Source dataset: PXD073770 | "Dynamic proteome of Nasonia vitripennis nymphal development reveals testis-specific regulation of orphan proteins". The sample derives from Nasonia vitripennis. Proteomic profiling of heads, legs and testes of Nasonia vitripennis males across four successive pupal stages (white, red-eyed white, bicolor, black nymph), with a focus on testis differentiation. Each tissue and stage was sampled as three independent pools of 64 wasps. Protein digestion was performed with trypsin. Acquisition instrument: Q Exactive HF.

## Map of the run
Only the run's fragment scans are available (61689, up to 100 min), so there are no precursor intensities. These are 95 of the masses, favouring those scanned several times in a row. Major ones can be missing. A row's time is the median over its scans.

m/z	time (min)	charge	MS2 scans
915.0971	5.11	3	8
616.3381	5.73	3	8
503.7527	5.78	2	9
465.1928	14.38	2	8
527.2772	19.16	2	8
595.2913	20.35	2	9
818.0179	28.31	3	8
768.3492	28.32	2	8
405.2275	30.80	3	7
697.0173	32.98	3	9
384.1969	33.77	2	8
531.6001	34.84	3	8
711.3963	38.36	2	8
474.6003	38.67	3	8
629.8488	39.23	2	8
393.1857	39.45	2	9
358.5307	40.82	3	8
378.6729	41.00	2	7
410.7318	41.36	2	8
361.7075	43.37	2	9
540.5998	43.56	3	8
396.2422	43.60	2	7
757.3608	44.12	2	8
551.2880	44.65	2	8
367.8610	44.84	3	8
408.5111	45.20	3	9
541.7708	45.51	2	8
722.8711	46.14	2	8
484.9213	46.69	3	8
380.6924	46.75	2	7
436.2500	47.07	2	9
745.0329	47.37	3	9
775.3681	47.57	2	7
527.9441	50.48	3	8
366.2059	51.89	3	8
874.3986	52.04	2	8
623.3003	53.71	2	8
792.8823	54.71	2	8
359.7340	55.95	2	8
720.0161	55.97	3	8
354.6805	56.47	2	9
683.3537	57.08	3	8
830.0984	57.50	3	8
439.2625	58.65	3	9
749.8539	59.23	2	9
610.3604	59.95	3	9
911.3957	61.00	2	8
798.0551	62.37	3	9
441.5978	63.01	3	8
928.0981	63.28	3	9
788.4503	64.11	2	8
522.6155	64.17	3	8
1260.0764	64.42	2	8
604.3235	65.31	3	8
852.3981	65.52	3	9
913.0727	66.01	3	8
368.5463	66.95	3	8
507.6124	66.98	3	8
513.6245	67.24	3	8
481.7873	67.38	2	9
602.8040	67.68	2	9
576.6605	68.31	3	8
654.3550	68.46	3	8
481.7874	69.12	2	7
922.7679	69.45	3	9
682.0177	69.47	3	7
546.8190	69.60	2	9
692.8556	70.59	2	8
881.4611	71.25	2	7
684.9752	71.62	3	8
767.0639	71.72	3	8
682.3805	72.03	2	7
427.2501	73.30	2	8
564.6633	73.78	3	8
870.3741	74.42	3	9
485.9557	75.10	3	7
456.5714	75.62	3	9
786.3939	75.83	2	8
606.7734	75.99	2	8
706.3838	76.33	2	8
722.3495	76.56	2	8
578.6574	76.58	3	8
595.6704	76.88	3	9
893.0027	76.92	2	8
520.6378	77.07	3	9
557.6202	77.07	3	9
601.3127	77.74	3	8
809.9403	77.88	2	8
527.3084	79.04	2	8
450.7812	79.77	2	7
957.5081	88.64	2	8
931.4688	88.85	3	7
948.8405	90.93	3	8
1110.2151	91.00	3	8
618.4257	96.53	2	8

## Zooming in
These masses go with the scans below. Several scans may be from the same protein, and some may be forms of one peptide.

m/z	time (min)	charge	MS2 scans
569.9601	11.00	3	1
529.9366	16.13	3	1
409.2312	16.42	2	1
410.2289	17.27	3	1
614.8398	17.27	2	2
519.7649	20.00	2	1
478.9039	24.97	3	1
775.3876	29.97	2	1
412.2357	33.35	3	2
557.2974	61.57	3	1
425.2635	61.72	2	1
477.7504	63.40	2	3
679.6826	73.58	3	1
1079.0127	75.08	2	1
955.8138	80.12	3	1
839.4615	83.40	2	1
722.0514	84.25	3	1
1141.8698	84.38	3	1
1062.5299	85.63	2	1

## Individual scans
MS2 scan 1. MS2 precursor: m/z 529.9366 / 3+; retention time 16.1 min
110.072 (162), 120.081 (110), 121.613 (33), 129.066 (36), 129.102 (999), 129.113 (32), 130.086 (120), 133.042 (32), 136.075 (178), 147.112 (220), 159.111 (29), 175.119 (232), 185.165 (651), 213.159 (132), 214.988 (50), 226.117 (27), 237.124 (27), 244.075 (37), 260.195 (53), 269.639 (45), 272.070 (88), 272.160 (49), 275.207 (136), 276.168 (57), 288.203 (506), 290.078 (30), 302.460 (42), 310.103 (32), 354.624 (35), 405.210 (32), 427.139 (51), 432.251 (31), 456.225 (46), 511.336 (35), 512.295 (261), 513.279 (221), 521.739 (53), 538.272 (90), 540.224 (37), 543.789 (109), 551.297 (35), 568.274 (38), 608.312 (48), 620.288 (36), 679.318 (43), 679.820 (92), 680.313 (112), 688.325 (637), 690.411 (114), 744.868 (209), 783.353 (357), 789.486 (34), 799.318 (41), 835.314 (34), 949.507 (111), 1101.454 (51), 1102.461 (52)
Putative IDs:
#1 VIC(cam)EHC(cam)VTTNVKK, firm
From: Transcriptional repressor p66 coiled-coil MBD2-interaction domain-containing protein (A0A7M7HFS1)
Annotation:
110.072 162 Imm-H
120.081 110 ?
121.613 33 ?
129.066 36 ?
129.102 999 y1-H2O
129.113 32 ?
130.086 120 y1-NH3
133.042 32 Imm-C(cam)
136.075 178 ?
147.112 220 y1
159.111 29 ?
175.119 232 ?
185.165 651 a2
213.159 132 b2
214.988 50 ?
226.117 27 ?
237.124 27 ?
244.075 37 ?
260.195 53 ?
269.639 45 ?
272.070 88 ?
272.160 49 ?
275.207 136 y2
276.168 57 ?
288.203 506 ?
290.078 30 ?
302.460 42 ?
310.103 32 ?
354.624 35 ?
405.210 32 ?
427.139 51 int. C(cam)EH
432.251 31 ?
456.225 46 ?
511.336 35 ?
512.295 261 ?
513.279 221 ?
521.739 53 ?
538.272 90 ?
540.224 37 int. IC(cam)EH
543.789 109 y9++
551.297 35 ?
568.274 38 ?
608.312 48 y10++
620.288 36 ?
679.318 43 y11-H2O++
679.820 92 y11-NH3++
680.313 112 ?
688.325 637 y11++
690.411 114 y6
744.868 209 y12++
783.353 357 ?
789.486 34 y7
799.318 41 b6
835.314 34 ?
949.507 111 y8
1101.454 51 ?
1102.461 52 ?

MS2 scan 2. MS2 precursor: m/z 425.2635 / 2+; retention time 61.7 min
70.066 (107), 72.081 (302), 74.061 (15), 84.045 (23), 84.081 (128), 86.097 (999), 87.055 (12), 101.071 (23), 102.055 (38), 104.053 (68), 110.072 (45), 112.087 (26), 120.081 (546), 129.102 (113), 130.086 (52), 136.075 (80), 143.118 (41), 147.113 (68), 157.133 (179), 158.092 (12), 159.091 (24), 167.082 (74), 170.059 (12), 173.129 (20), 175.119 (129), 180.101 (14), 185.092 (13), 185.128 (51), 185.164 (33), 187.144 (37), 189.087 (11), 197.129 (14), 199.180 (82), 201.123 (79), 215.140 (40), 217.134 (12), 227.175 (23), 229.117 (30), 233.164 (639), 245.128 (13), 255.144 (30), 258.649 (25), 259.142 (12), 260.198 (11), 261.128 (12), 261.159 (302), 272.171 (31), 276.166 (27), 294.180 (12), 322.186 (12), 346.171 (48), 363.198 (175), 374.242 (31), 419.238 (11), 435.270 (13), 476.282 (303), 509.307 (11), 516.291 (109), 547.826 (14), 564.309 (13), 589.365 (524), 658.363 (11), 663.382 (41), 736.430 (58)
Putative IDs:
#1 LFLISTR, fair
#2 LFILSTR, speculative
Leucine and isoleucine cannot be told apart here.
From: Transcriptional regulator ATRX homolog (A0A7M7QRZ7)
Annotation (first sequence):
70.066 107 ?
72.081 302 ?
74.061 15 Imm-T
84.045 23 ?
84.081 128 ?
86.097 999 Imm-L/I
87.055 12 ?
101.071 23 ?
102.055 38 ?
104.053 68 ?
110.072 45 ?
112.087 26 Imm-R-NH3
120.081 546 Imm-F
129.102 113 ?
130.086 52 ?
136.075 80 ?
143.118 41 ?
147.113 68 ?
157.133 179 ?
158.092 12 y1-NH3
159.091 24 ?
167.082 74 ?
170.059 12 ?
173.129 20 int. IS-CO
175.119 129 y1
180.101 14 ?
185.092 13 ?
185.128 51 ?
185.164 33 ?
187.144 37 ?
189.087 11 int. ST
197.129 14 ?
199.180 82 int. LI-CO
201.123 79 int. IS
215.140 40 ?
217.134 12 ?
227.175 23 int. LI
229.117 30 ?
233.164 639 a2
245.128 13 ?
255.144 30 ?
258.649 25 ?
259.142 12 y2-NH3
260.198 11 ?
261.128 12 ?
261.159 302 b2
272.171 31 ?
276.166 27 y2
294.180 12 ?
322.186 12 ?
346.171 48 y3-NH3
363.198 175 y3
374.242 31 b3
419.238 11 ?
435.270 13 ?
476.282 303 y4
509.307 11 ?
516.291 109 ?
547.826 14 ?
564.309 13 ?
589.365 524 y5
658.363 11 ?
663.382 41 ?
736.430 58 y6

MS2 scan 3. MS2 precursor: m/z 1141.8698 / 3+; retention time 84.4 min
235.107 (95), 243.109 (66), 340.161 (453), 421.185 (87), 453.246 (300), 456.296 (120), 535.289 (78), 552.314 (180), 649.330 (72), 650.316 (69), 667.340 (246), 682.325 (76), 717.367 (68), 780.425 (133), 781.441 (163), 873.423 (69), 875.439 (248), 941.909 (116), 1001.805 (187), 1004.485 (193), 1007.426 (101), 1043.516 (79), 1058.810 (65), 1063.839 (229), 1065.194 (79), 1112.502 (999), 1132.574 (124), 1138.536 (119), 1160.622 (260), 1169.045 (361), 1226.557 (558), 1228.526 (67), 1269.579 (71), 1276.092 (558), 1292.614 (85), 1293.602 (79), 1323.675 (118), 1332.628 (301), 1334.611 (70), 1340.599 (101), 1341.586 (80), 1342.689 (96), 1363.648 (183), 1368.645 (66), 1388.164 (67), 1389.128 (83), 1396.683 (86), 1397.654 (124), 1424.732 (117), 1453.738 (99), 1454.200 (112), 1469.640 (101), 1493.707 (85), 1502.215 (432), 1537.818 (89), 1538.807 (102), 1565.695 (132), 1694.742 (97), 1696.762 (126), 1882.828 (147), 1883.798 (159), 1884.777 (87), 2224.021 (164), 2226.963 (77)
Putative IDs:
#1 AYWPNQLVDLPLMGMESDAC(cam)KEGTTC(cam)PLAR, firm
From: MD-2-related lipid-recognition domain-containing protein (A0A7M7TA07)
Annotation:
235.107 95 b2
243.109 66 int. NQ
340.161 453 int. PNQ
421.185 87 b3
453.246 300 int. PNQL
456.296 120 y4
535.289 78 ?
552.314 180 int. PNQLV
649.330 72 ?
650.316 69 ?
667.340 246 int. PNQLVD
682.325 76 y12++
717.367 68 y6
780.425 133 ?
781.441 163 ?
873.423 69 b7
875.439 248 y8
941.909 116 y17++
1001.805 187 y27+++
1004.485 193 y9
1007.426 101 y18++
1043.516 79 ?
1058.810 65 ?
1063.839 229 y28+++
1065.194 79 ?
1112.502 999 y20++
1132.574 124 y10
1138.536 119 ?
1160.622 260 ?
1169.045 361 y21++
1226.557 558 y22++
1228.526 67 ?
1269.579 71 ?
1276.092 558 y23++
1292.614 85 y11
1293.602 79 ?
1323.675 118 ?
1332.628 301 y24++
1334.611 70 ?
1340.599 101 ?
1341.586 80 ?
1342.689 96 ?
1363.648 183 y12
1368.645 66 ?
1388.164 67 y25-NH3++
1389.128 83 ?
1396.683 86 y25++
1397.654 124 ?
1424.732 117 ?
1453.738 99 ?
1454.200 112 ?
1469.640 101 ?
1493.707 85 y27-NH3++
1502.215 432 y27++
1537.818 89 ?
1538.807 102 ?
1565.695 132 y14
1694.742 97 y15
1696.762 126 ?
1882.828 147 y17
1883.798 159 ?
1884.777 87 ?
2224.021 164 y20
2226.963 77 ?

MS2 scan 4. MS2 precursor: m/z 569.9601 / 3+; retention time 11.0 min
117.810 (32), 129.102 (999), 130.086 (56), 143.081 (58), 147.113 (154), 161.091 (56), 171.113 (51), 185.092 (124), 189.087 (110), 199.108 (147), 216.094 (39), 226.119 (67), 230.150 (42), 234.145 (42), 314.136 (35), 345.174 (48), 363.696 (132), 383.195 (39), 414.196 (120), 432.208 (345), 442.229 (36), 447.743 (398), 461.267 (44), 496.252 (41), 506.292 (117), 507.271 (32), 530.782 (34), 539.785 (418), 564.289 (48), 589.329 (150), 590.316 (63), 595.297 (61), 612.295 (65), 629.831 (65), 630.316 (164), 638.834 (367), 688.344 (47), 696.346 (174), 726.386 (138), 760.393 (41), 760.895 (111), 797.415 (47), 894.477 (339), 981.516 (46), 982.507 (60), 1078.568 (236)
Putative IDs:
#1 STKDPTPSPAHQVQSK, firm
From: Transcriptional repressor p66 coiled-coil MBD2-interaction domain-containing protein (A0A7M7HFS1)
Annotation:
117.810 32 ?
129.102 999 y1-H2O
130.086 56 y1-NH3
143.081 58 ?
147.113 154 y1
161.091 56 a2
171.113 51 int. PT-CO
185.092 124 int. PS
189.087 110 b2
199.108 147 int. PT
216.094 39 ?
226.119 67 ?
230.150 42 int. TK
234.145 42 y2
314.136 35 int. DPT
345.174 48 y3-NH3
363.696 132 y6++
383.195 39 int. PTPS
414.196 120 b4-H2O
432.208 345 b4
442.229 36 int. TKDP
447.743 398 y8++
461.267 44 y4
496.252 41 ?
506.292 117 ?
507.271 32 ?
530.782 34 y10-H2O++
539.785 418 y10++
564.289 48 precursor-NH3+++
589.329 150 y5
590.316 63 y11++
595.297 61 ?
612.295 65 b6-H2O
629.831 65 y12-H2O++
630.316 164 b6
638.834 367 y12++
688.344 47 ?
696.346 174 y13++
726.386 138 y6
760.393 41 y14++
760.895 111 ?
797.415 47 y7
894.477 339 y8
981.516 46 y9
982.507 60 ?
1078.568 236 y10

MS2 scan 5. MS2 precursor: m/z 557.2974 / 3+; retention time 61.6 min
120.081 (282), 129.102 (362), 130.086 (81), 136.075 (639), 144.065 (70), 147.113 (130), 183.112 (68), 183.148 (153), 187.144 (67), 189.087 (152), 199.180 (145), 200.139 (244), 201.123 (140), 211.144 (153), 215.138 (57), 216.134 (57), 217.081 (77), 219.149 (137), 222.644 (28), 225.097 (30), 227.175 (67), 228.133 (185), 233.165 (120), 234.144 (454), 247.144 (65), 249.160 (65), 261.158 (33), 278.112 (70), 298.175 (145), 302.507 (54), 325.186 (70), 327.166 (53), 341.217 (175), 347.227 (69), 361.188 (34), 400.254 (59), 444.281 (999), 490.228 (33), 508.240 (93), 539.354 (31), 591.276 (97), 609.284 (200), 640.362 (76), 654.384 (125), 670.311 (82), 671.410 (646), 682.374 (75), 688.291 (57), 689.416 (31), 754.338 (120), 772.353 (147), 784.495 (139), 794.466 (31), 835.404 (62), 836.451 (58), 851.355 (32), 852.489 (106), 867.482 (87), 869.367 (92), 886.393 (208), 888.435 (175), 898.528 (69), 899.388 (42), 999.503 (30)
Putative IDs:
#1 DTKYTYNINLPISK, firm
From: MD-2-related lipid-recognition domain-containing protein (A0A7M7TA07)
Annotation:
120.081 282 ?
129.102 362 y1-H2O
130.086 81 y1-NH3
136.075 639 Imm-Y
144.065 70 ?
147.113 130 y1
183.112 68 int. IS-H2O
183.148 153 int. LP-CO
187.144 67 ?
189.087 152 a2
199.180 145 ?
200.139 244 int. NI-CO
201.123 140 int. IS
211.144 153 int. LP
215.138 57 ?
216.134 57 y2-H2O
217.081 77 b2
219.149 137 ?
222.644 28 y4++
225.097 30 ?
227.175 67 ?
228.133 185 int. NI
233.165 120 ?
234.144 454 y2
247.144 65 ?
249.160 65 ?
261.158 33 ?
278.112 70 int. YN
298.175 145 int. PIS
302.507 54 ?
325.186 70 int. NLP
327.166 53 b3-H2O
341.217 175 int. INL
347.227 69 y3
361.188 34 ?
400.254 59 ?
444.281 999 y4
490.228 33 b4-H2O
508.240 93 b4
539.354 31 y5-H2O
591.276 97 b5-H2O
609.284 200 b5
640.362 76 ?
654.384 125 y6-NH3
670.311 82 ?
671.410 646 y6
682.374 75 ?
688.291 57 ?
689.416 31 ?
754.338 120 b6-H2O
772.353 147 b6
784.495 139 y7
794.466 31 ?
835.404 62 ?
836.451 58 ?
851.355 32 ?
852.489 106 ?
867.482 87 ?
869.367 92 b7-NH3
886.393 208 b7
888.435 175 ?
898.528 69 y8
899.388 42 ?
999.503 30 ?

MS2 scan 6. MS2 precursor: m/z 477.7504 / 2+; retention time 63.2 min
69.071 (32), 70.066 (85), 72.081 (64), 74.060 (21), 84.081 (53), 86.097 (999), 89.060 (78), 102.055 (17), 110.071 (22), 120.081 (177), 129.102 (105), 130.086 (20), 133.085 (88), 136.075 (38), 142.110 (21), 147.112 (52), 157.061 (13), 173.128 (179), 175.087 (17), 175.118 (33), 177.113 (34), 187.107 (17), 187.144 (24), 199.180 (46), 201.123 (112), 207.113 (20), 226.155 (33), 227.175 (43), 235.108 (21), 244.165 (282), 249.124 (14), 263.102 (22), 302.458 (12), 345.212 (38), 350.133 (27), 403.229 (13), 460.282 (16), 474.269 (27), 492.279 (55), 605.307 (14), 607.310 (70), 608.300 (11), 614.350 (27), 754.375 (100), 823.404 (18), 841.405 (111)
Putative IDs:
#1 ISFDFTPK, firm
From: MD-2-related lipid-recognition domain-containing protein (A0A7M7TA07)
Annotation:
69.071 32 ?
70.066 85 Imm-P
72.081 64 ?
74.060 21 Imm-T
84.081 53 Imm-K-NH3
86.097 999 Imm-L/I
89.060 78 ?
102.055 17 ?
110.071 22 ?
120.081 177 Imm-F
129.102 105 y1-H2O
130.086 20 y1-NH3
133.085 88 ?
136.075 38 ?
142.110 21 ?
147.112 52 y1
157.061 13 ?
173.128 179 a2
175.087 17 ?
175.118 33 ?
177.113 34 ?
187.107 17 ?
187.144 24 ?
199.180 46 ?
201.123 112 b2
207.113 20 int. SF-CO
226.155 33 y2-H2O
227.175 43 ?
235.108 21 int. SF
244.165 282 y2
249.124 14 int. FT
263.102 22 int. FD
302.458 12 ?
345.212 38 y3
350.133 27 int. SFD
403.229 13 ?
460.282 16 ?
474.269 27 y4-H2O
492.279 55 y4
605.307 14 ?
607.310 70 y5
608.300 11 ?
614.350 27 ?
754.375 100 y6
823.404 18 ?
841.405 111 y7

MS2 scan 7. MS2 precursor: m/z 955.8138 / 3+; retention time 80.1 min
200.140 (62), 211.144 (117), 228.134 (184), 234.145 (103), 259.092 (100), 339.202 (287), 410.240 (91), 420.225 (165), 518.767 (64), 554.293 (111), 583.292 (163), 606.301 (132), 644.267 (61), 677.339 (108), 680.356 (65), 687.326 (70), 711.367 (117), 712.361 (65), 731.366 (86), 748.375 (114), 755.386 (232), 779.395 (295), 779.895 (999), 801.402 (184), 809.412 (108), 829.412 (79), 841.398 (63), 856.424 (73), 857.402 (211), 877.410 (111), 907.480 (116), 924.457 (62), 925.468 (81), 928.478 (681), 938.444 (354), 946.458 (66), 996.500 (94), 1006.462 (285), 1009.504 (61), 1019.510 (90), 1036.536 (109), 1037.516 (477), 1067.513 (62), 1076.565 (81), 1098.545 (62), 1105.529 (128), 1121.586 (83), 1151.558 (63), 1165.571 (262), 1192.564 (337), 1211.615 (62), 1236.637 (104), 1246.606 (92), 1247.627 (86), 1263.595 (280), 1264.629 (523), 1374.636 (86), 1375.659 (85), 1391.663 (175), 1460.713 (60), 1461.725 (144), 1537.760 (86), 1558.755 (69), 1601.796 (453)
Putative IDs:
#1 LNPKEEPVEEVPIQASVEEAAWWSK, firm
From: Transcriptional regulator ATRX homolog (A0A7M7QRZ7)
Annotation:
200.140 62 a2
211.144 117 int. PI
228.134 184 b2
234.145 103 y2
259.092 100 int. EE
339.202 287 int. PIQ
410.240 91 int. PIQA
420.225 165 y3
518.767 64 b9++
554.293 111 ?
583.292 163 b10++
606.301 132 y4
644.267 61 ?
677.339 108 y5
680.356 65 int. PKEEPV
687.326 70 y12-H2O++
711.367 117 b6
712.361 65 ?
731.366 86 ?
748.375 114 y6
755.386 232 ?
779.395 295 ?
779.895 999 ?
801.402 184 y14++
809.412 108 ?
829.412 79 ?
841.398 63 ?
856.424 73 ?
857.402 211 ?
877.410 111 y7
907.480 116 b8
924.457 62 ?
925.468 81 ?
928.478 681 ?
938.444 354 ?
946.458 66 ?
996.500 94 ?
1006.462 285 y8
1009.504 61 ?
1019.510 90 b9-NH3
1036.536 109 b9
1037.516 477 ?
1067.513 62 ?
1076.565 81 ?
1098.545 62 ?
1105.529 128 y9
1121.586 83 ?
1151.558 63 ?
1165.571 262 b10
1192.564 337 y10
1211.615 62 ?
1236.637 104 a11
1246.606 92 ?
1247.627 86 b11-NH3
1263.595 280 y11
1264.629 523 b11
1374.636 86 y12-NH3
1375.659 85 ?
1391.663 175 y12
1460.713 60 ?
1461.725 144 ?
1537.760 86 ?
1558.755 69 ?
1601.796 453 y14

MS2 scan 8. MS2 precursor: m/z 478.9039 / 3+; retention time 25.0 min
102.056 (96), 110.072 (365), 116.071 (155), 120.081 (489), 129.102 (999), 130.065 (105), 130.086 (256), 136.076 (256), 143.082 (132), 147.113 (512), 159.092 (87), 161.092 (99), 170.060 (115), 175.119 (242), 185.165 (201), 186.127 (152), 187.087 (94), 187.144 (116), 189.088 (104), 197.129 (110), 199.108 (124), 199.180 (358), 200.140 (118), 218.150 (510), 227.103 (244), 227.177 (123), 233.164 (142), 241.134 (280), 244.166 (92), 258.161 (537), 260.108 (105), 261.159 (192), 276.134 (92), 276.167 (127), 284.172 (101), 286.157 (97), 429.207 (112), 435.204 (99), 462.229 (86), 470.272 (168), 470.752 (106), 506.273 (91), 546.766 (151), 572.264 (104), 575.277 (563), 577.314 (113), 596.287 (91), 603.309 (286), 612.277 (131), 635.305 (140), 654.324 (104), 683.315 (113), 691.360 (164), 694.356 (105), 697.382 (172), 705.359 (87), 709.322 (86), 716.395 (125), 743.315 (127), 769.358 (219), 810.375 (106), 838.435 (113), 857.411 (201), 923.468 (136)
Putative IDs:
#1 WVPEITHHC(cam)QK, firm
From: a variant or close relative of Cdc42 homolog (100116519, A0A7M7G7I9)
Annotation:
102.056 96 Imm-E
110.072 365 Imm-H
116.071 155 ?
120.081 489 ?
129.102 999 y1-H2O
130.065 105 ?
130.086 256 y1-NH3
136.076 256 ?
143.082 132 ?
147.113 512 y1
159.092 87 Imm-W
161.092 99 ?
170.060 115 ?
175.119 242 ?
185.165 201 ?
186.127 152 ?
187.087 94 ?
187.144 116 ?
189.088 104 ?
197.129 110 ?
199.108 124 ?
199.180 358 ?
200.140 118 ?
218.150 510 ?
227.103 244 ?
227.177 123 ?
233.164 142 ?
241.134 280 ?
244.166 92 ?
258.161 537 a2
260.108 105 ?
261.159 192 ?
276.134 92 ?
276.167 127 ?
284.172 101 ?
286.157 97 b2
429.207 112 ?
435.204 99 y3
462.229 86 y7++
470.272 168 ?
470.752 106 ?
506.273 91 ?
546.766 151 ?
572.264 104 y4
575.277 563 y9++
577.314 113 ?
596.287 91 ?
603.309 286 ?
612.277 131 ?
635.305 140 ?
654.324 104 ?
683.315 113 ?
691.360 164 ?
694.356 105 ?
697.382 172 ?
705.359 87 ?
709.322 86 y5
716.395 125 ?
743.315 127 ?
769.358 219 ?
810.375 106 y6
838.435 113 ?
857.411 201 ?
923.468 136 y7

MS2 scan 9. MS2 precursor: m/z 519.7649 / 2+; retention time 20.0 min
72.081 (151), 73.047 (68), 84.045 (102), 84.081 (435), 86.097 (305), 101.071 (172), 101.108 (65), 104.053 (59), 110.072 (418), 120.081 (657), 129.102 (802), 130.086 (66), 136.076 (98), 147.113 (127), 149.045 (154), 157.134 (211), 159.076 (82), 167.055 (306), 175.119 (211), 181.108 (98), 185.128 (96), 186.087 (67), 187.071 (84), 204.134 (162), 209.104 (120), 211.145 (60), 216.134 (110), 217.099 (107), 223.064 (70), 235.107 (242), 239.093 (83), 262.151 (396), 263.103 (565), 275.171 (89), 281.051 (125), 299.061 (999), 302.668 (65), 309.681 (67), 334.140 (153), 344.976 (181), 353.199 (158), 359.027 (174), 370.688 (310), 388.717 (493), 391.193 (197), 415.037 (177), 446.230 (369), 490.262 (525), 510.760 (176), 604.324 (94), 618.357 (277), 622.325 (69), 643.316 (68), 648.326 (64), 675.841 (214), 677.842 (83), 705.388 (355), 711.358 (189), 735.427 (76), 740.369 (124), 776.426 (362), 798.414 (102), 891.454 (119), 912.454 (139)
Putative IDs:
#1 FDASKVESR, firm
From: MD-2-related lipid-recognition domain-containing protein (A0A7M7TA07)
Annotation:
72.081 151 Imm-V
73.047 68 ?
84.045 102 Imm-E-H2O
84.081 435 Imm-K-NH3
86.097 305 ?
101.071 172 ?
101.108 65 Imm-K
104.053 59 ?
110.072 418 ?
120.081 657 Imm-F
129.102 802 ?
130.086 66 ?
136.076 98 ?
147.113 127 ?
149.045 154 ?
157.134 211 ?
159.076 82 int. AS
167.055 306 ?
175.119 211 y1
181.108 98 ?
185.128 96 ?
186.087 67 ?
187.071 84 int. DA
204.134 162 ?
209.104 120 ?
211.145 60 ?
216.134 110 int. SK
217.099 107 ?
223.064 70 ?
235.107 242 a2
239.093 83 ?
262.151 396 y2
263.103 565 b2
275.171 89 ?
281.051 125 ?
299.061 999 ?
302.668 65 ?
309.681 67 y5++
334.140 153 b3
344.976 181 ?
353.199 158 y6++
359.027 174 ?
370.688 310 ?
388.717 493 y7++
391.193 197 y3
415.037 177 ?
446.230 369 y8++
490.262 525 y4
510.760 176 precursor-H2O++
604.324 94 ?
618.357 277 y5
622.325 69 ?
643.316 68 ?
648.326 64 ?
675.841 214 ?
677.842 83 ?
705.388 355 y6
711.358 189 ?
735.427 76 ?
740.369 124 ?
776.426 362 y7
798.414 102 ?
891.454 119 y8
912.454 139 ?

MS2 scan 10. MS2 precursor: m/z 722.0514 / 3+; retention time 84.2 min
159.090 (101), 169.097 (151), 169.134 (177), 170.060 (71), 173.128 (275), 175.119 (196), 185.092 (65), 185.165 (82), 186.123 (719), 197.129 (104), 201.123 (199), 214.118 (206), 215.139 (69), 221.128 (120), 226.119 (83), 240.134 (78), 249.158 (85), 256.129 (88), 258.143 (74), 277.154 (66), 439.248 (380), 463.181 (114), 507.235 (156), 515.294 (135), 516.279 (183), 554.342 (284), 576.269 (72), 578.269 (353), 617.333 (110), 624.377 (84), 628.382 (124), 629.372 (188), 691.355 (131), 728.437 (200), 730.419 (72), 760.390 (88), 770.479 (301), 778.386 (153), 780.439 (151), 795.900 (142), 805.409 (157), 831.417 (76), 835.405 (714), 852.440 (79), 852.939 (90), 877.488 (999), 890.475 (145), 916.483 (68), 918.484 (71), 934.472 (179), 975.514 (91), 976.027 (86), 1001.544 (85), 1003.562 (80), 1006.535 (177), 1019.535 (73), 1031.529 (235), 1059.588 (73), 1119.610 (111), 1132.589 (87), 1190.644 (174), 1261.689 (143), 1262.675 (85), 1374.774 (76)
Putative IDs: none found

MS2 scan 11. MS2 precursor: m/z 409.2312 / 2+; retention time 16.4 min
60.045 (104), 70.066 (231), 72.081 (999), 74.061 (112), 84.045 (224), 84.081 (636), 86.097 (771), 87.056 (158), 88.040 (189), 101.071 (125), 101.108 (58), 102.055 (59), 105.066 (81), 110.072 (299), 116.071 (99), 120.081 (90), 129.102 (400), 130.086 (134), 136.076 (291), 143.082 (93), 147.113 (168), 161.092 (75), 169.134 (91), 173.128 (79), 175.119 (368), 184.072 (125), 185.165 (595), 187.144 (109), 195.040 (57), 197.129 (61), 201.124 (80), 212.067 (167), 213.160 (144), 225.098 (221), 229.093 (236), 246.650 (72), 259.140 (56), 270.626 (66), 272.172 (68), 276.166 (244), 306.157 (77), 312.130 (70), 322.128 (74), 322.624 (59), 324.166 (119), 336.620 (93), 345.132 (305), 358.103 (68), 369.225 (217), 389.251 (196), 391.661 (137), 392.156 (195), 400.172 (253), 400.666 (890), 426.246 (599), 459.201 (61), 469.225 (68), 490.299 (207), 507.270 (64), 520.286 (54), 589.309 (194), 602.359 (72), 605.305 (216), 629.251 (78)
Putative IDs:
#1 SINNLRT, tentative
Annotation:
60.045 104 a1
70.066 231 ?
72.081 999 ?
74.061 112 Imm-T
84.045 224 ?
84.081 636 ?
86.097 771 Imm-L/I
87.056 158 Imm-N
88.040 189 ?
101.071 125 ?
101.108 58 ?
102.055 59 y1-H2O
105.066 81 ?
110.072 299 ?
116.071 99 ?
120.081 90 ?
129.102 400 ?
130.086 134 ?
136.076 291 ?
143.082 93 ?
147.113 168 ?
161.092 75 ?
169.134 91 ?
173.128 79 a2
175.119 368 ?
184.072 125 ?
185.165 595 ?
187.144 109 ?
195.040 57 ?
197.129 61 ?
201.124 80 b2
212.067 167 ?
213.160 144 ?
225.098 221 ?
229.093 236 ?
246.650 72 ?
259.140 56 y2-NH3
270.626 66 ?
272.172 68 ?
276.166 244 y2
306.157 77 ?
312.130 70 ?
322.128 74 ?
322.624 59 ?
324.166 119 ?
336.620 93 ?
345.132 305 ?
358.103 68 ?
369.225 217 ?
389.251 196 y3
391.661 137 ?
392.156 195 ?
400.172 253 ?
400.666 890 ?
426.246 599 ?
459.201 61 ?
469.225 68 ?
490.299 207 ?
507.270 64 ?
520.286 54 ?
589.309 194 ?
602.359 72 ?
605.305 216 ?
629.251 78 ?
Probably co-isolated: NNYGPPR, charge 2, m/z 409.20; its peaks: y1 175.119, b2 229.093, y2 272.172, y3 369.225, b3 392.156, y4 426.246, y5 589.309

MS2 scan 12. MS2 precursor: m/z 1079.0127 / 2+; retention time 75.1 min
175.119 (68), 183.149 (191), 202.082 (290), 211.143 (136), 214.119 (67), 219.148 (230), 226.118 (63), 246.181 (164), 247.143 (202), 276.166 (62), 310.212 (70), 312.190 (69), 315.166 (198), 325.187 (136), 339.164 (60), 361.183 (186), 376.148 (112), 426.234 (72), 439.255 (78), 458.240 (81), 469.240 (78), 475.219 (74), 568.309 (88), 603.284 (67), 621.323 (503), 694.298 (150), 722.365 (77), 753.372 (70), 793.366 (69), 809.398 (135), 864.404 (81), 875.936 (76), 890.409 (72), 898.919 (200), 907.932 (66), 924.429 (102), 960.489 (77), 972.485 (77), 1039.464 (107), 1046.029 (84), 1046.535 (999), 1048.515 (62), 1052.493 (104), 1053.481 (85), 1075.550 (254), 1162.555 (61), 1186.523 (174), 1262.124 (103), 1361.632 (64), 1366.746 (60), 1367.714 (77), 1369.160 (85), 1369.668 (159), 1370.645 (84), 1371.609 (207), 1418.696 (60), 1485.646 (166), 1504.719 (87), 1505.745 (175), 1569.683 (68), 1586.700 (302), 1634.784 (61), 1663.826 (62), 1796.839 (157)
Putative IDs:
#1 FVNPITNGQFDDSTPYDVK, firm
From: Transcriptional regulator ATRX homolog (A0A7M7QRZ7)
Annotation:
175.119 68 ?
183.149 191 ?
202.082 290 ?
211.143 136 ?
214.119 67 ?
219.148 230 a2
226.118 63 ?
246.181 164 y2
247.143 202 b2
276.166 62 ?
310.212 70 ?
312.190 69 int. PIT
315.166 198 ?
325.187 136 int. NPI
339.164 60 ?
361.183 186 b3
376.148 112 int. PYD
426.234 72 int. NPIT
439.255 78 ?
458.240 81 b4
469.240 78 ?
475.219 74 int. PYDV
568.309 88 ?
603.284 67 ?
621.323 503 y5
694.298 150 ?
722.365 77 y6
753.372 70 ?
793.366 69 ?
809.398 135 y7
864.404 81 ?
875.936 76 ?
890.409 72 y16-NH3++
898.919 200 y16++
907.932 66 ?
924.429 102 y8
960.489 77 ?
972.485 77 ?
1039.464 107 y9
1046.029 84 ?
1046.535 999 ?
1048.515 62 ?
1052.493 104 ?
1053.481 85 ?
1075.550 254 ?
1162.555 61 ?
1186.523 174 y10
1262.124 103 ?
1361.632 64 ?
1366.746 60 ?
1367.714 77 ?
1369.160 85 ?
1369.668 159 ?
1370.645 84 ?
1371.609 207 y12
1418.696 60 ?
1485.646 166 y13
1504.719 87 ?
1505.745 175 ?
1569.683 68 y14-NH3
1586.700 302 y14
1634.784 61 ?
1663.826 62 ?
1796.839 157 ?

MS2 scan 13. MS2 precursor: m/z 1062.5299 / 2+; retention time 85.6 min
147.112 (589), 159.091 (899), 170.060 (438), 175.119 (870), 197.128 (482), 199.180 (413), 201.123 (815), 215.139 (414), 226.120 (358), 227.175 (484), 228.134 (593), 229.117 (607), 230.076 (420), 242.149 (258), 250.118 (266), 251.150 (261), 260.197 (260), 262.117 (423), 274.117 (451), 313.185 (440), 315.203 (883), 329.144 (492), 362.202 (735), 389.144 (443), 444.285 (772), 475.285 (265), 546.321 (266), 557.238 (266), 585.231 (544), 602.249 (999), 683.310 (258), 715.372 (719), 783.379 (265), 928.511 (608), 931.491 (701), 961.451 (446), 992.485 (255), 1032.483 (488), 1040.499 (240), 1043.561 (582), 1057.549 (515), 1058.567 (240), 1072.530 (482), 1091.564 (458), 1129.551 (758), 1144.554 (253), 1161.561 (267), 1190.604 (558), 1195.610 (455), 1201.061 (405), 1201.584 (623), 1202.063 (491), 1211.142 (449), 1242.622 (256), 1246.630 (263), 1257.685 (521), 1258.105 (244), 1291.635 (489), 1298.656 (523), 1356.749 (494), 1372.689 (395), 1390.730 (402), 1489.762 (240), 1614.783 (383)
Putative IDs:
#1 DLPANELELGPLPSGWEMR, fair
From: E3 ubiquitin-protein ligase (A0A7M7G8R9), if the peptide is right
Annotation:
147.112 589 ?
159.091 899 Imm-W
170.060 438 ?
175.119 870 y1
197.128 482 ?
199.180 413 ?
201.123 815 a2
215.139 414 ?
226.120 358 ?
227.175 484 ?
228.134 593 ?
229.117 607 b2
230.076 420 ?
242.149 258 ?
250.118 266 ?
251.150 261 ?
260.197 260 ?
262.117 423 ?
274.117 451 ?
313.185 440 ?
315.203 883 ?
329.144 492 ?
362.202 735 ?
389.144 443 ?
444.285 772 ?
475.285 265 ?
546.321 266 ?
557.238 266 ?
585.231 544 ?
602.249 999 ?
683.310 258 ?
715.372 719 ?
783.379 265 ?
928.511 608 ?
931.491 701 ?
961.451 446 ?
992.485 255 ?
1032.483 488 ?
1040.499 240 ?
1043.561 582 ?
1057.549 515 ?
1058.567 240 ?
1072.530 482 y9
1091.564 458 ?
1129.551 758 y10
1144.554 253 ?
1161.561 267 ?
1190.604 558 ?
1195.610 455 ?
1201.061 405 ?
1201.584 623 ?
1202.063 491 ?
1211.142 449 ?
1242.622 256 y11
1246.630 263 ?
1257.685 521 ?
1258.105 244 ?
1291.635 489 ?
1298.656 523 ?
1356.749 494 ?
1372.689 395 ?
1390.730 402 ?
1489.762 240 ?
1614.783 383 ?

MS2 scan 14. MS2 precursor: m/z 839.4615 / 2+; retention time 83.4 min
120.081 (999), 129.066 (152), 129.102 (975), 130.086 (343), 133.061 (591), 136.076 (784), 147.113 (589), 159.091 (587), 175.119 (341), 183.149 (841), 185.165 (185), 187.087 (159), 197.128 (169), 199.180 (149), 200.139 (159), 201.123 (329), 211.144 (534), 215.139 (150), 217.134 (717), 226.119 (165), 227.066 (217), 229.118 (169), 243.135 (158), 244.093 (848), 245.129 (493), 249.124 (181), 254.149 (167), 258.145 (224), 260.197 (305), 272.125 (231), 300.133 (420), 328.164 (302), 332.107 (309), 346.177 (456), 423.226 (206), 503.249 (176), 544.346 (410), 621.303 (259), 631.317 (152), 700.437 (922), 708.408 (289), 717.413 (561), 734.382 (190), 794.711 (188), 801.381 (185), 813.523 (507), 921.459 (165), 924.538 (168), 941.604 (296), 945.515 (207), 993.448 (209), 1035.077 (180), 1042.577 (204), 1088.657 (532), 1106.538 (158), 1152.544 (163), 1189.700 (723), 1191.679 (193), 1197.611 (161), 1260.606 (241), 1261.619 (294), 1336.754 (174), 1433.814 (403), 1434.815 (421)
Putative IDs: no peptide assigned

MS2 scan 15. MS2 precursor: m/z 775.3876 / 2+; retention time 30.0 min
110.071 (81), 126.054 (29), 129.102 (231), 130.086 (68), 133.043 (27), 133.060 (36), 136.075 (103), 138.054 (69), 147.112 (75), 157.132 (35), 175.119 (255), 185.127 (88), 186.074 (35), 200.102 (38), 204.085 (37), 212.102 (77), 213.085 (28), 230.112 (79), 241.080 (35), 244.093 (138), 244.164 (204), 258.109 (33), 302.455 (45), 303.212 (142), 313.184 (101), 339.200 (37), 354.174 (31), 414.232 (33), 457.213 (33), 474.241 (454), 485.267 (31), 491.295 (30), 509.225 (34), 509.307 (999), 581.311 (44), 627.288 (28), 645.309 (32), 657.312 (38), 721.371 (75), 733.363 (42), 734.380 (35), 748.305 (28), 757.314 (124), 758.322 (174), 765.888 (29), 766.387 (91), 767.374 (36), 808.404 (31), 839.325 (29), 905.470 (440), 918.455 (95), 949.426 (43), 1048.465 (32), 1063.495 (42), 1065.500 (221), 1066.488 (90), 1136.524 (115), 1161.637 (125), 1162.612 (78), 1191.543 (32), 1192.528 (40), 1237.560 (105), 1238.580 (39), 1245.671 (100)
Putative IDs:
#1 LAQTAC(cam)PSPDPPAPK, firm
From: Transcriptional repressor p66 coiled-coil MBD2-interaction domain-containing protein (A0A7M7HFS1)
Annotation:
110.071 81 ?
126.054 29 ?
129.102 231 y1-H2O
130.086 68 y1-NH3
133.043 27 Imm-C(cam)
133.060 36 ?
136.075 103 ?
138.054 69 ?
147.112 75 y1
157.132 35 a2
175.119 255 ?
185.127 88 b2
186.074 35 ?
200.102 38 int. AQ
204.085 37 ?
212.102 77 int. QT-H2O
213.085 28 int. PD
230.112 79 int. QT
241.080 35 ?
244.093 138 ?
244.164 204 y2
258.109 33 ?
302.455 45 ?
303.212 142 ?
313.184 101 b3
339.200 37 ?
354.174 31 ?
414.232 33 b4
457.213 33 ?
474.241 454 ?
485.267 31 b5
491.295 30 ?
509.225 34 ?
509.307 999 y5
581.311 44 ?
627.288 28 b6-H2O
645.309 32 ?
657.312 38 ?
721.371 75 ?
733.363 42 ?
734.380 35 ?
748.305 28 ?
757.314 124 ?
758.322 174 ?
765.888 29 ?
766.387 91 precursor-H2O++
767.374 36 ?
808.404 31 ?
839.325 29 ?
905.470 440 y9
918.455 95 ?
949.426 43 ?
1048.465 32 y10-NH3
1063.495 42 ?
1065.500 221 y10
1066.488 90 ?
1136.524 115 y11
1161.637 125 ?
1162.612 78 ?
1191.543 32 ?
1192.528 40 ?
1237.560 105 ?
1238.580 39 ?
1245.671 100 ?

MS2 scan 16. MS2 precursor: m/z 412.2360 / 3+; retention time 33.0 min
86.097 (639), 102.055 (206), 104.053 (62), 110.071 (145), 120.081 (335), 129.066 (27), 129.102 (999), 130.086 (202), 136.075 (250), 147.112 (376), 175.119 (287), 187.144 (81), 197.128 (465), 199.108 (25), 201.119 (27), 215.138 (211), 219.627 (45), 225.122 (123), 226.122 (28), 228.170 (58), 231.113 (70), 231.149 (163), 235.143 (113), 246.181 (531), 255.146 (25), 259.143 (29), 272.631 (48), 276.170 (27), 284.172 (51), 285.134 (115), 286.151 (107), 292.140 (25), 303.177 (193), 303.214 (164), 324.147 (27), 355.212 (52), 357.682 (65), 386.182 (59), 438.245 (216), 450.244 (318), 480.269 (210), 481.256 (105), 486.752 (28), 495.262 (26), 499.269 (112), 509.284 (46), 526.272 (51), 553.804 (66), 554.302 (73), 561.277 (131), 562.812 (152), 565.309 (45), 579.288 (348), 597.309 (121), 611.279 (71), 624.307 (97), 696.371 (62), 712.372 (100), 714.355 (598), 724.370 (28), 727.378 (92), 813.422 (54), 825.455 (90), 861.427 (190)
Putative IDs:
#1 KFPTRPFDVK, good
From: MD-2-related lipid-recognition domain-containing protein (A0A7M7TA07)
Annotation:
86.097 639 ?
102.055 206 ?
104.053 62 ?
110.071 145 ?
120.081 335 Imm-F
129.066 27 ?
129.102 999 y1-H2O
130.086 202 y1-NH3
136.075 250 ?
147.112 376 y1
175.119 287 ?
187.144 81 ?
197.128 465 ?
199.108 25 ?
201.119 27 ?
215.138 211 ?
219.627 45 ?
225.122 123 ?
226.122 28 ?
228.170 58 y2-H2O
231.113 70 ?
231.149 163 ?
235.143 113 ?
246.181 531 y2
255.146 25 ?
259.143 29 b2-NH3
272.631 48 ?
276.170 27 b2
284.172 51 ?
285.134 115 ?
286.151 107 ?
292.140 25 ?
303.177 193 ?
303.214 164 ?
324.147 27 ?
355.212 52 b3-H2O
357.682 65 ?
386.182 59 ?
438.245 216 ?
450.244 318 ?
480.269 210 y8++
481.256 105 ?
486.752 28 b8-NH3++
495.262 26 b8++
499.269 112 ?
509.284 46 ?
526.272 51 ?
553.804 66 y9++
554.302 73 y9++ 13C
561.277 131 ?
562.812 152 ?
565.309 45 ?
579.288 348 ?
597.309 121 ?
611.279 71 ?
624.307 97 ?
696.371 62 ?
712.372 100 ?
714.355 598 ?
724.370 28 ?
727.378 92 ?
813.422 54 ?
825.455 90 ?
861.427 190 ?

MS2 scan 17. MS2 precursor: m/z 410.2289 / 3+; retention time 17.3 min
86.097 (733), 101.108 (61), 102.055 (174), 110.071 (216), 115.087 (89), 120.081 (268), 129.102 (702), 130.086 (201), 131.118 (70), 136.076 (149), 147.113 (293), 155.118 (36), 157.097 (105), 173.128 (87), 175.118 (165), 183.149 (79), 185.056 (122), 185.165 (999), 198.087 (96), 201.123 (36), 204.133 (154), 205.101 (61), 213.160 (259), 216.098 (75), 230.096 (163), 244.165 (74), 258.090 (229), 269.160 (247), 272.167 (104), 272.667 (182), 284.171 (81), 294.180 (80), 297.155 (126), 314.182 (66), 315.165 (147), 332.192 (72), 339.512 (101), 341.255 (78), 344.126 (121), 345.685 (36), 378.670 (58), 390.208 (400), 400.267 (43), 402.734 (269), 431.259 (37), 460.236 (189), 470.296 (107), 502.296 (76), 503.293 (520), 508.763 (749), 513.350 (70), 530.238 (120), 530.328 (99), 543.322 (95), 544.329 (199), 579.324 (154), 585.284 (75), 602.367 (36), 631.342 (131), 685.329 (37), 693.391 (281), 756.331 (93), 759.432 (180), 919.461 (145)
Putative IDs:
#1 VLPC(cam)KEAVQGK, firm
From: MD-2-related lipid-recognition domain-containing protein (A0A7M7TA07)
Annotation:
86.097 733 Imm-L/I
101.108 61 Imm-K
102.055 174 Imm-E
110.071 216 ?
115.087 89 ?
120.081 268 ?
129.102 702 y1-H2O
130.086 201 y1-NH3
131.118 70 ?
136.076 149 ?
147.113 293 y1
155.118 36 ?
157.097 105 ?
173.128 87 ?
175.118 165 ?
183.149 79 ?
185.056 122 ?
185.165 999 a2
198.087 96 ?
201.123 36 ?
204.133 154 y2
205.101 61 ?
213.160 259 b2
216.098 75 ?
230.096 163 ?
244.165 74 ?
258.090 229 ?
269.160 247 ?
272.167 104 ?
272.667 182 ?
284.171 81 ?
294.180 80 ?
297.155 126 ?
314.182 66 y3-H2O
315.165 147 y3-NH3
332.192 72 y3
339.512 101 y9+++
341.255 78 ?
344.126 121 ?
345.685 36 ?
378.670 58 ?
390.208 400 ?
400.267 43 ?
402.734 269 ?
431.259 37 y4
460.236 189 y8++
470.296 107 ?
502.296 76 y5
503.293 520 ?
508.763 749 y9++
513.350 70 ?
530.238 120 ?
530.328 99 ?
543.322 95 ?
544.329 199 ?
579.324 154 ?
585.284 75 ?
602.367 36 ?
631.342 131 y6
685.329 37 int. PC(cam)KEAV
693.391 281 ?
756.331 93 ?
759.432 180 y7
919.461 145 y8

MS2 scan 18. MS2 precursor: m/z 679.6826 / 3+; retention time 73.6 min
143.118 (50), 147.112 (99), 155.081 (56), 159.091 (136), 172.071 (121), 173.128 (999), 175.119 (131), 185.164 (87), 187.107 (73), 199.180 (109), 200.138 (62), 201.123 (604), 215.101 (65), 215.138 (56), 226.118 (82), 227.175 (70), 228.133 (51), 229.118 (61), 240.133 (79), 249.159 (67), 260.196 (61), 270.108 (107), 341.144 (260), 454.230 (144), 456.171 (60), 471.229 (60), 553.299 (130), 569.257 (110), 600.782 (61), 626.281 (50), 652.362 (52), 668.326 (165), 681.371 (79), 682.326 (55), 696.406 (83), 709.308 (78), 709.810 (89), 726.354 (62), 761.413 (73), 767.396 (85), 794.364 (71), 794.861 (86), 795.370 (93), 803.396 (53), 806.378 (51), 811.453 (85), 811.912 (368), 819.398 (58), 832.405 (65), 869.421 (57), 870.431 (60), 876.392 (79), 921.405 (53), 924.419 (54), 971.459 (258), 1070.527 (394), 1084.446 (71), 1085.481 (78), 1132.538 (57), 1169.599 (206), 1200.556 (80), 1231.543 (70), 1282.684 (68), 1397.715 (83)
Putative IDs:
#1 SLVDPGADLVVC(cam)DEGHLLK, firm
From: Transcriptional regulator ATRX homolog (A0A7M7QRZ7)
Annotation:
143.118 50 ?
147.112 99 y1
155.081 56 int. PG
159.091 136 ?
172.071 121 ?
173.128 999 a2
175.119 131 ?
185.164 87 ?
187.107 73 int. VD-CO
199.180 109 int. LL-CO
200.138 62 ?
201.123 604 b2
215.101 65 int. VD
215.138 56 ?
226.118 82 int. PGA
227.175 70 int. LL
228.133 51 ?
229.118 61 int. DL
240.133 79 ?
249.159 67 ?
260.196 61 y2
270.108 107 int. DPG
341.144 260 int. DPGA
454.230 144 int. PGADL
456.171 60 ?
471.229 60 ?
553.299 130 int. PGADLV
569.257 110 ?
600.782 61 ?
626.281 50 ?
652.362 52 ?
668.326 165 ?
681.371 79 ?
682.326 55 ?
696.406 83 y6
709.308 78 ?
709.810 89 ?
726.354 62 y13-NH3++
761.413 73 ?
767.396 85 ?
794.364 71 ?
794.861 86 ?
795.370 93 ?
803.396 53 y15-NH3++
806.378 51 ?
811.453 85 ?
811.912 368 y15++
819.398 58 ?
832.405 65 ?
869.421 57 y16++
870.431 60 ?
876.392 79 ?
921.405 53 ?
924.419 54 ?
971.459 258 y8
1070.527 394 y9
1084.446 71 ?
1085.481 78 ?
1132.538 57 ?
1169.599 206 y10
1200.556 80 ?
1231.543 70 ?
1282.684 68 y11
1397.715 83 y12

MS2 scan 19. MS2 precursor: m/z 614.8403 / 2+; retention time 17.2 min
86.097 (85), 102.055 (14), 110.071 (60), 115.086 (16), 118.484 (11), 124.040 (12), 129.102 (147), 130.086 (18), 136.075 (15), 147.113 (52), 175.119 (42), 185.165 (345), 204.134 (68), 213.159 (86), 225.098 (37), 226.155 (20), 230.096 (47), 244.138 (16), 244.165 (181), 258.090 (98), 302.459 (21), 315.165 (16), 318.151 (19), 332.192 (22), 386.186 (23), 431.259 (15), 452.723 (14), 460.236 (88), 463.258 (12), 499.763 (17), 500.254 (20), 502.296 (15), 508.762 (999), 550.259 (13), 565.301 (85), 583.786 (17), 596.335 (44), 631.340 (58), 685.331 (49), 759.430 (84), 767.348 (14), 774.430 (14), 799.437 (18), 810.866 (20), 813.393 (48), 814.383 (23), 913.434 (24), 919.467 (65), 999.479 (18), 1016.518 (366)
Same neutral mass as scan 17, in a different charge state and at about the same time. Shared peaks include that scan's y3, y4, y5, y6, y7, y8, y8++ and y9++.
Putative IDs:
#1 VLPC(cam)KEAVQGK, firm
From: MD-2-related lipid-recognition domain-containing protein (A0A7M7TA07)
Annotation:
86.097 85 Imm-L/I
102.055 14 Imm-E
110.071 60 ?
115.086 16 ?
118.484 11 ?
124.040 12 ?
129.102 147 y1-H2O
130.086 18 y1-NH3
136.075 15 ?
147.113 52 y1
175.119 42 ?
185.165 345 a2
204.134 68 y2
213.159 86 b2
225.098 37 ?
226.155 20 ?
230.096 47 int. PC(cam)-CO
244.138 16 ?
244.165 181 ?
258.090 98 int. PC(cam)
302.459 21 ?
315.165 16 y3-NH3
318.151 19 ?
332.192 22 y3
386.186 23 int. PC(cam)K
431.259 15 y4
452.723 14 ?
460.236 88 y8++
463.258 12 ?
499.763 17 y9-H2O++
500.254 20 y9-NH3++
502.296 15 y5
508.762 999 y9++
550.259 13 ?
565.301 85 y10++
583.786 17 ?
596.335 44 ?
631.340 58 y6
685.331 49 int. PC(cam)KEAV
759.430 84 y7
767.348 14 ?
774.430 14 ?
799.437 18 ?
810.866 20 ?
813.393 48 ?
814.383 23 ?
913.434 24 ?
919.467 65 y8
999.479 18 y9-NH3
1016.518 366 y9

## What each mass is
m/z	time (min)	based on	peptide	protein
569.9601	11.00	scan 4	STKDPTPSPAHQVQSK	Transcriptional repressor p66 coiled-coil MBD2-interaction domain-containing protein (A0A7M7HFS1)
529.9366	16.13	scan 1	VIC(cam)EHC(cam)VTTNVKK	Transcriptional repressor p66 coiled-coil MBD2-interaction domain-containing protein (A0A7M7HFS1)
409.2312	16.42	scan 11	SINNLRT (only a guess)	-
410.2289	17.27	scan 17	VLPC(cam)KEAVQGK	MD-2-related lipid-recognition domain-containing protein (A0A7M7TA07)
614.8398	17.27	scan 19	VLPC(cam)KEAVQGK	MD-2-related lipid-recognition domain-containing protein (A0A7M7TA07)
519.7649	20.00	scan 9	FDASKVESR	MD-2-related lipid-recognition domain-containing protein (A0A7M7TA07)
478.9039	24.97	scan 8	WVPEITHHC(cam)QK	a variant or close relative of Cdc42 homolog (A0A7M7G7I9)
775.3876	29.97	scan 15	LAQTAC(cam)PSPDPPAPK	Transcriptional repressor p66 coiled-coil MBD2-interaction domain-containing protein (A0A7M7HFS1)
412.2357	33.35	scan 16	KFPTRPFDVK	MD-2-related lipid-recognition domain-containing protein (A0A7M7TA07)
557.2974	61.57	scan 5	DTKYTYNINLPISK	MD-2-related lipid-recognition domain-containing protein (A0A7M7TA07)
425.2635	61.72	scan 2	LFLISTR (I or L uncertain)	Transcriptional regulator ATRX homolog (A0A7M7QRZ7)
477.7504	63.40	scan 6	ISFDFTPK	MD-2-related lipid-recognition domain-containing protein (A0A7M7TA07)
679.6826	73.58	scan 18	SLVDPGADLVVC(cam)DEGHLLK	Transcriptional regulator ATRX homolog (A0A7M7QRZ7)
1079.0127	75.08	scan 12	FVNPITNGQFDDSTPYDVK	Transcriptional regulator ATRX homolog (A0A7M7QRZ7)
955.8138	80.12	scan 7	LNPKEEPVEEVPIQASVEEAAWWSK	Transcriptional regulator ATRX homolog (A0A7M7QRZ7)
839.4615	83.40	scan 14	unlabelled	-
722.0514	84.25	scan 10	unlabelled	-
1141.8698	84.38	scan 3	AYWPNQLVDLPLMGMESDAC(cam)KEGTTC(cam)PLAR	MD-2-related lipid-recognition domain-containing protein (A0A7M7TA07)
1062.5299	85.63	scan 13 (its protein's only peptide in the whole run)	DLPANELELGPLPSGWEMR (uncertain)	E3 ubiquitin-protein ligase (A0A7M7G8R9), if the peptide is right (rests on one peptide)

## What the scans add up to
- Scans 1, 4 and 15: 3 peptides of Transcriptional repressor p66 coiled-coil MBD2-interaction domain-containing protein (A0A7M7HFS1). These scans cover residues 272-287, 433-445 and 473-487 of its 643 residues.
- Scans 2, 7, 12 and 18: 4 peptides of Transcriptional regulator ATRX homolog (A0A7M7QRZ7). These scans cover residues 1414-1432, 1487-1505, 1660-1684 and 1792-1798 of its 2147 residues.
- Scans 3, 5, 6, 9, 16, 17 and 19: 6 peptides of MD-2-related lipid-recognition domain-containing protein (A0A7M7TA07). These scans cover residues 46-56 and 68-138 of its 161 residues.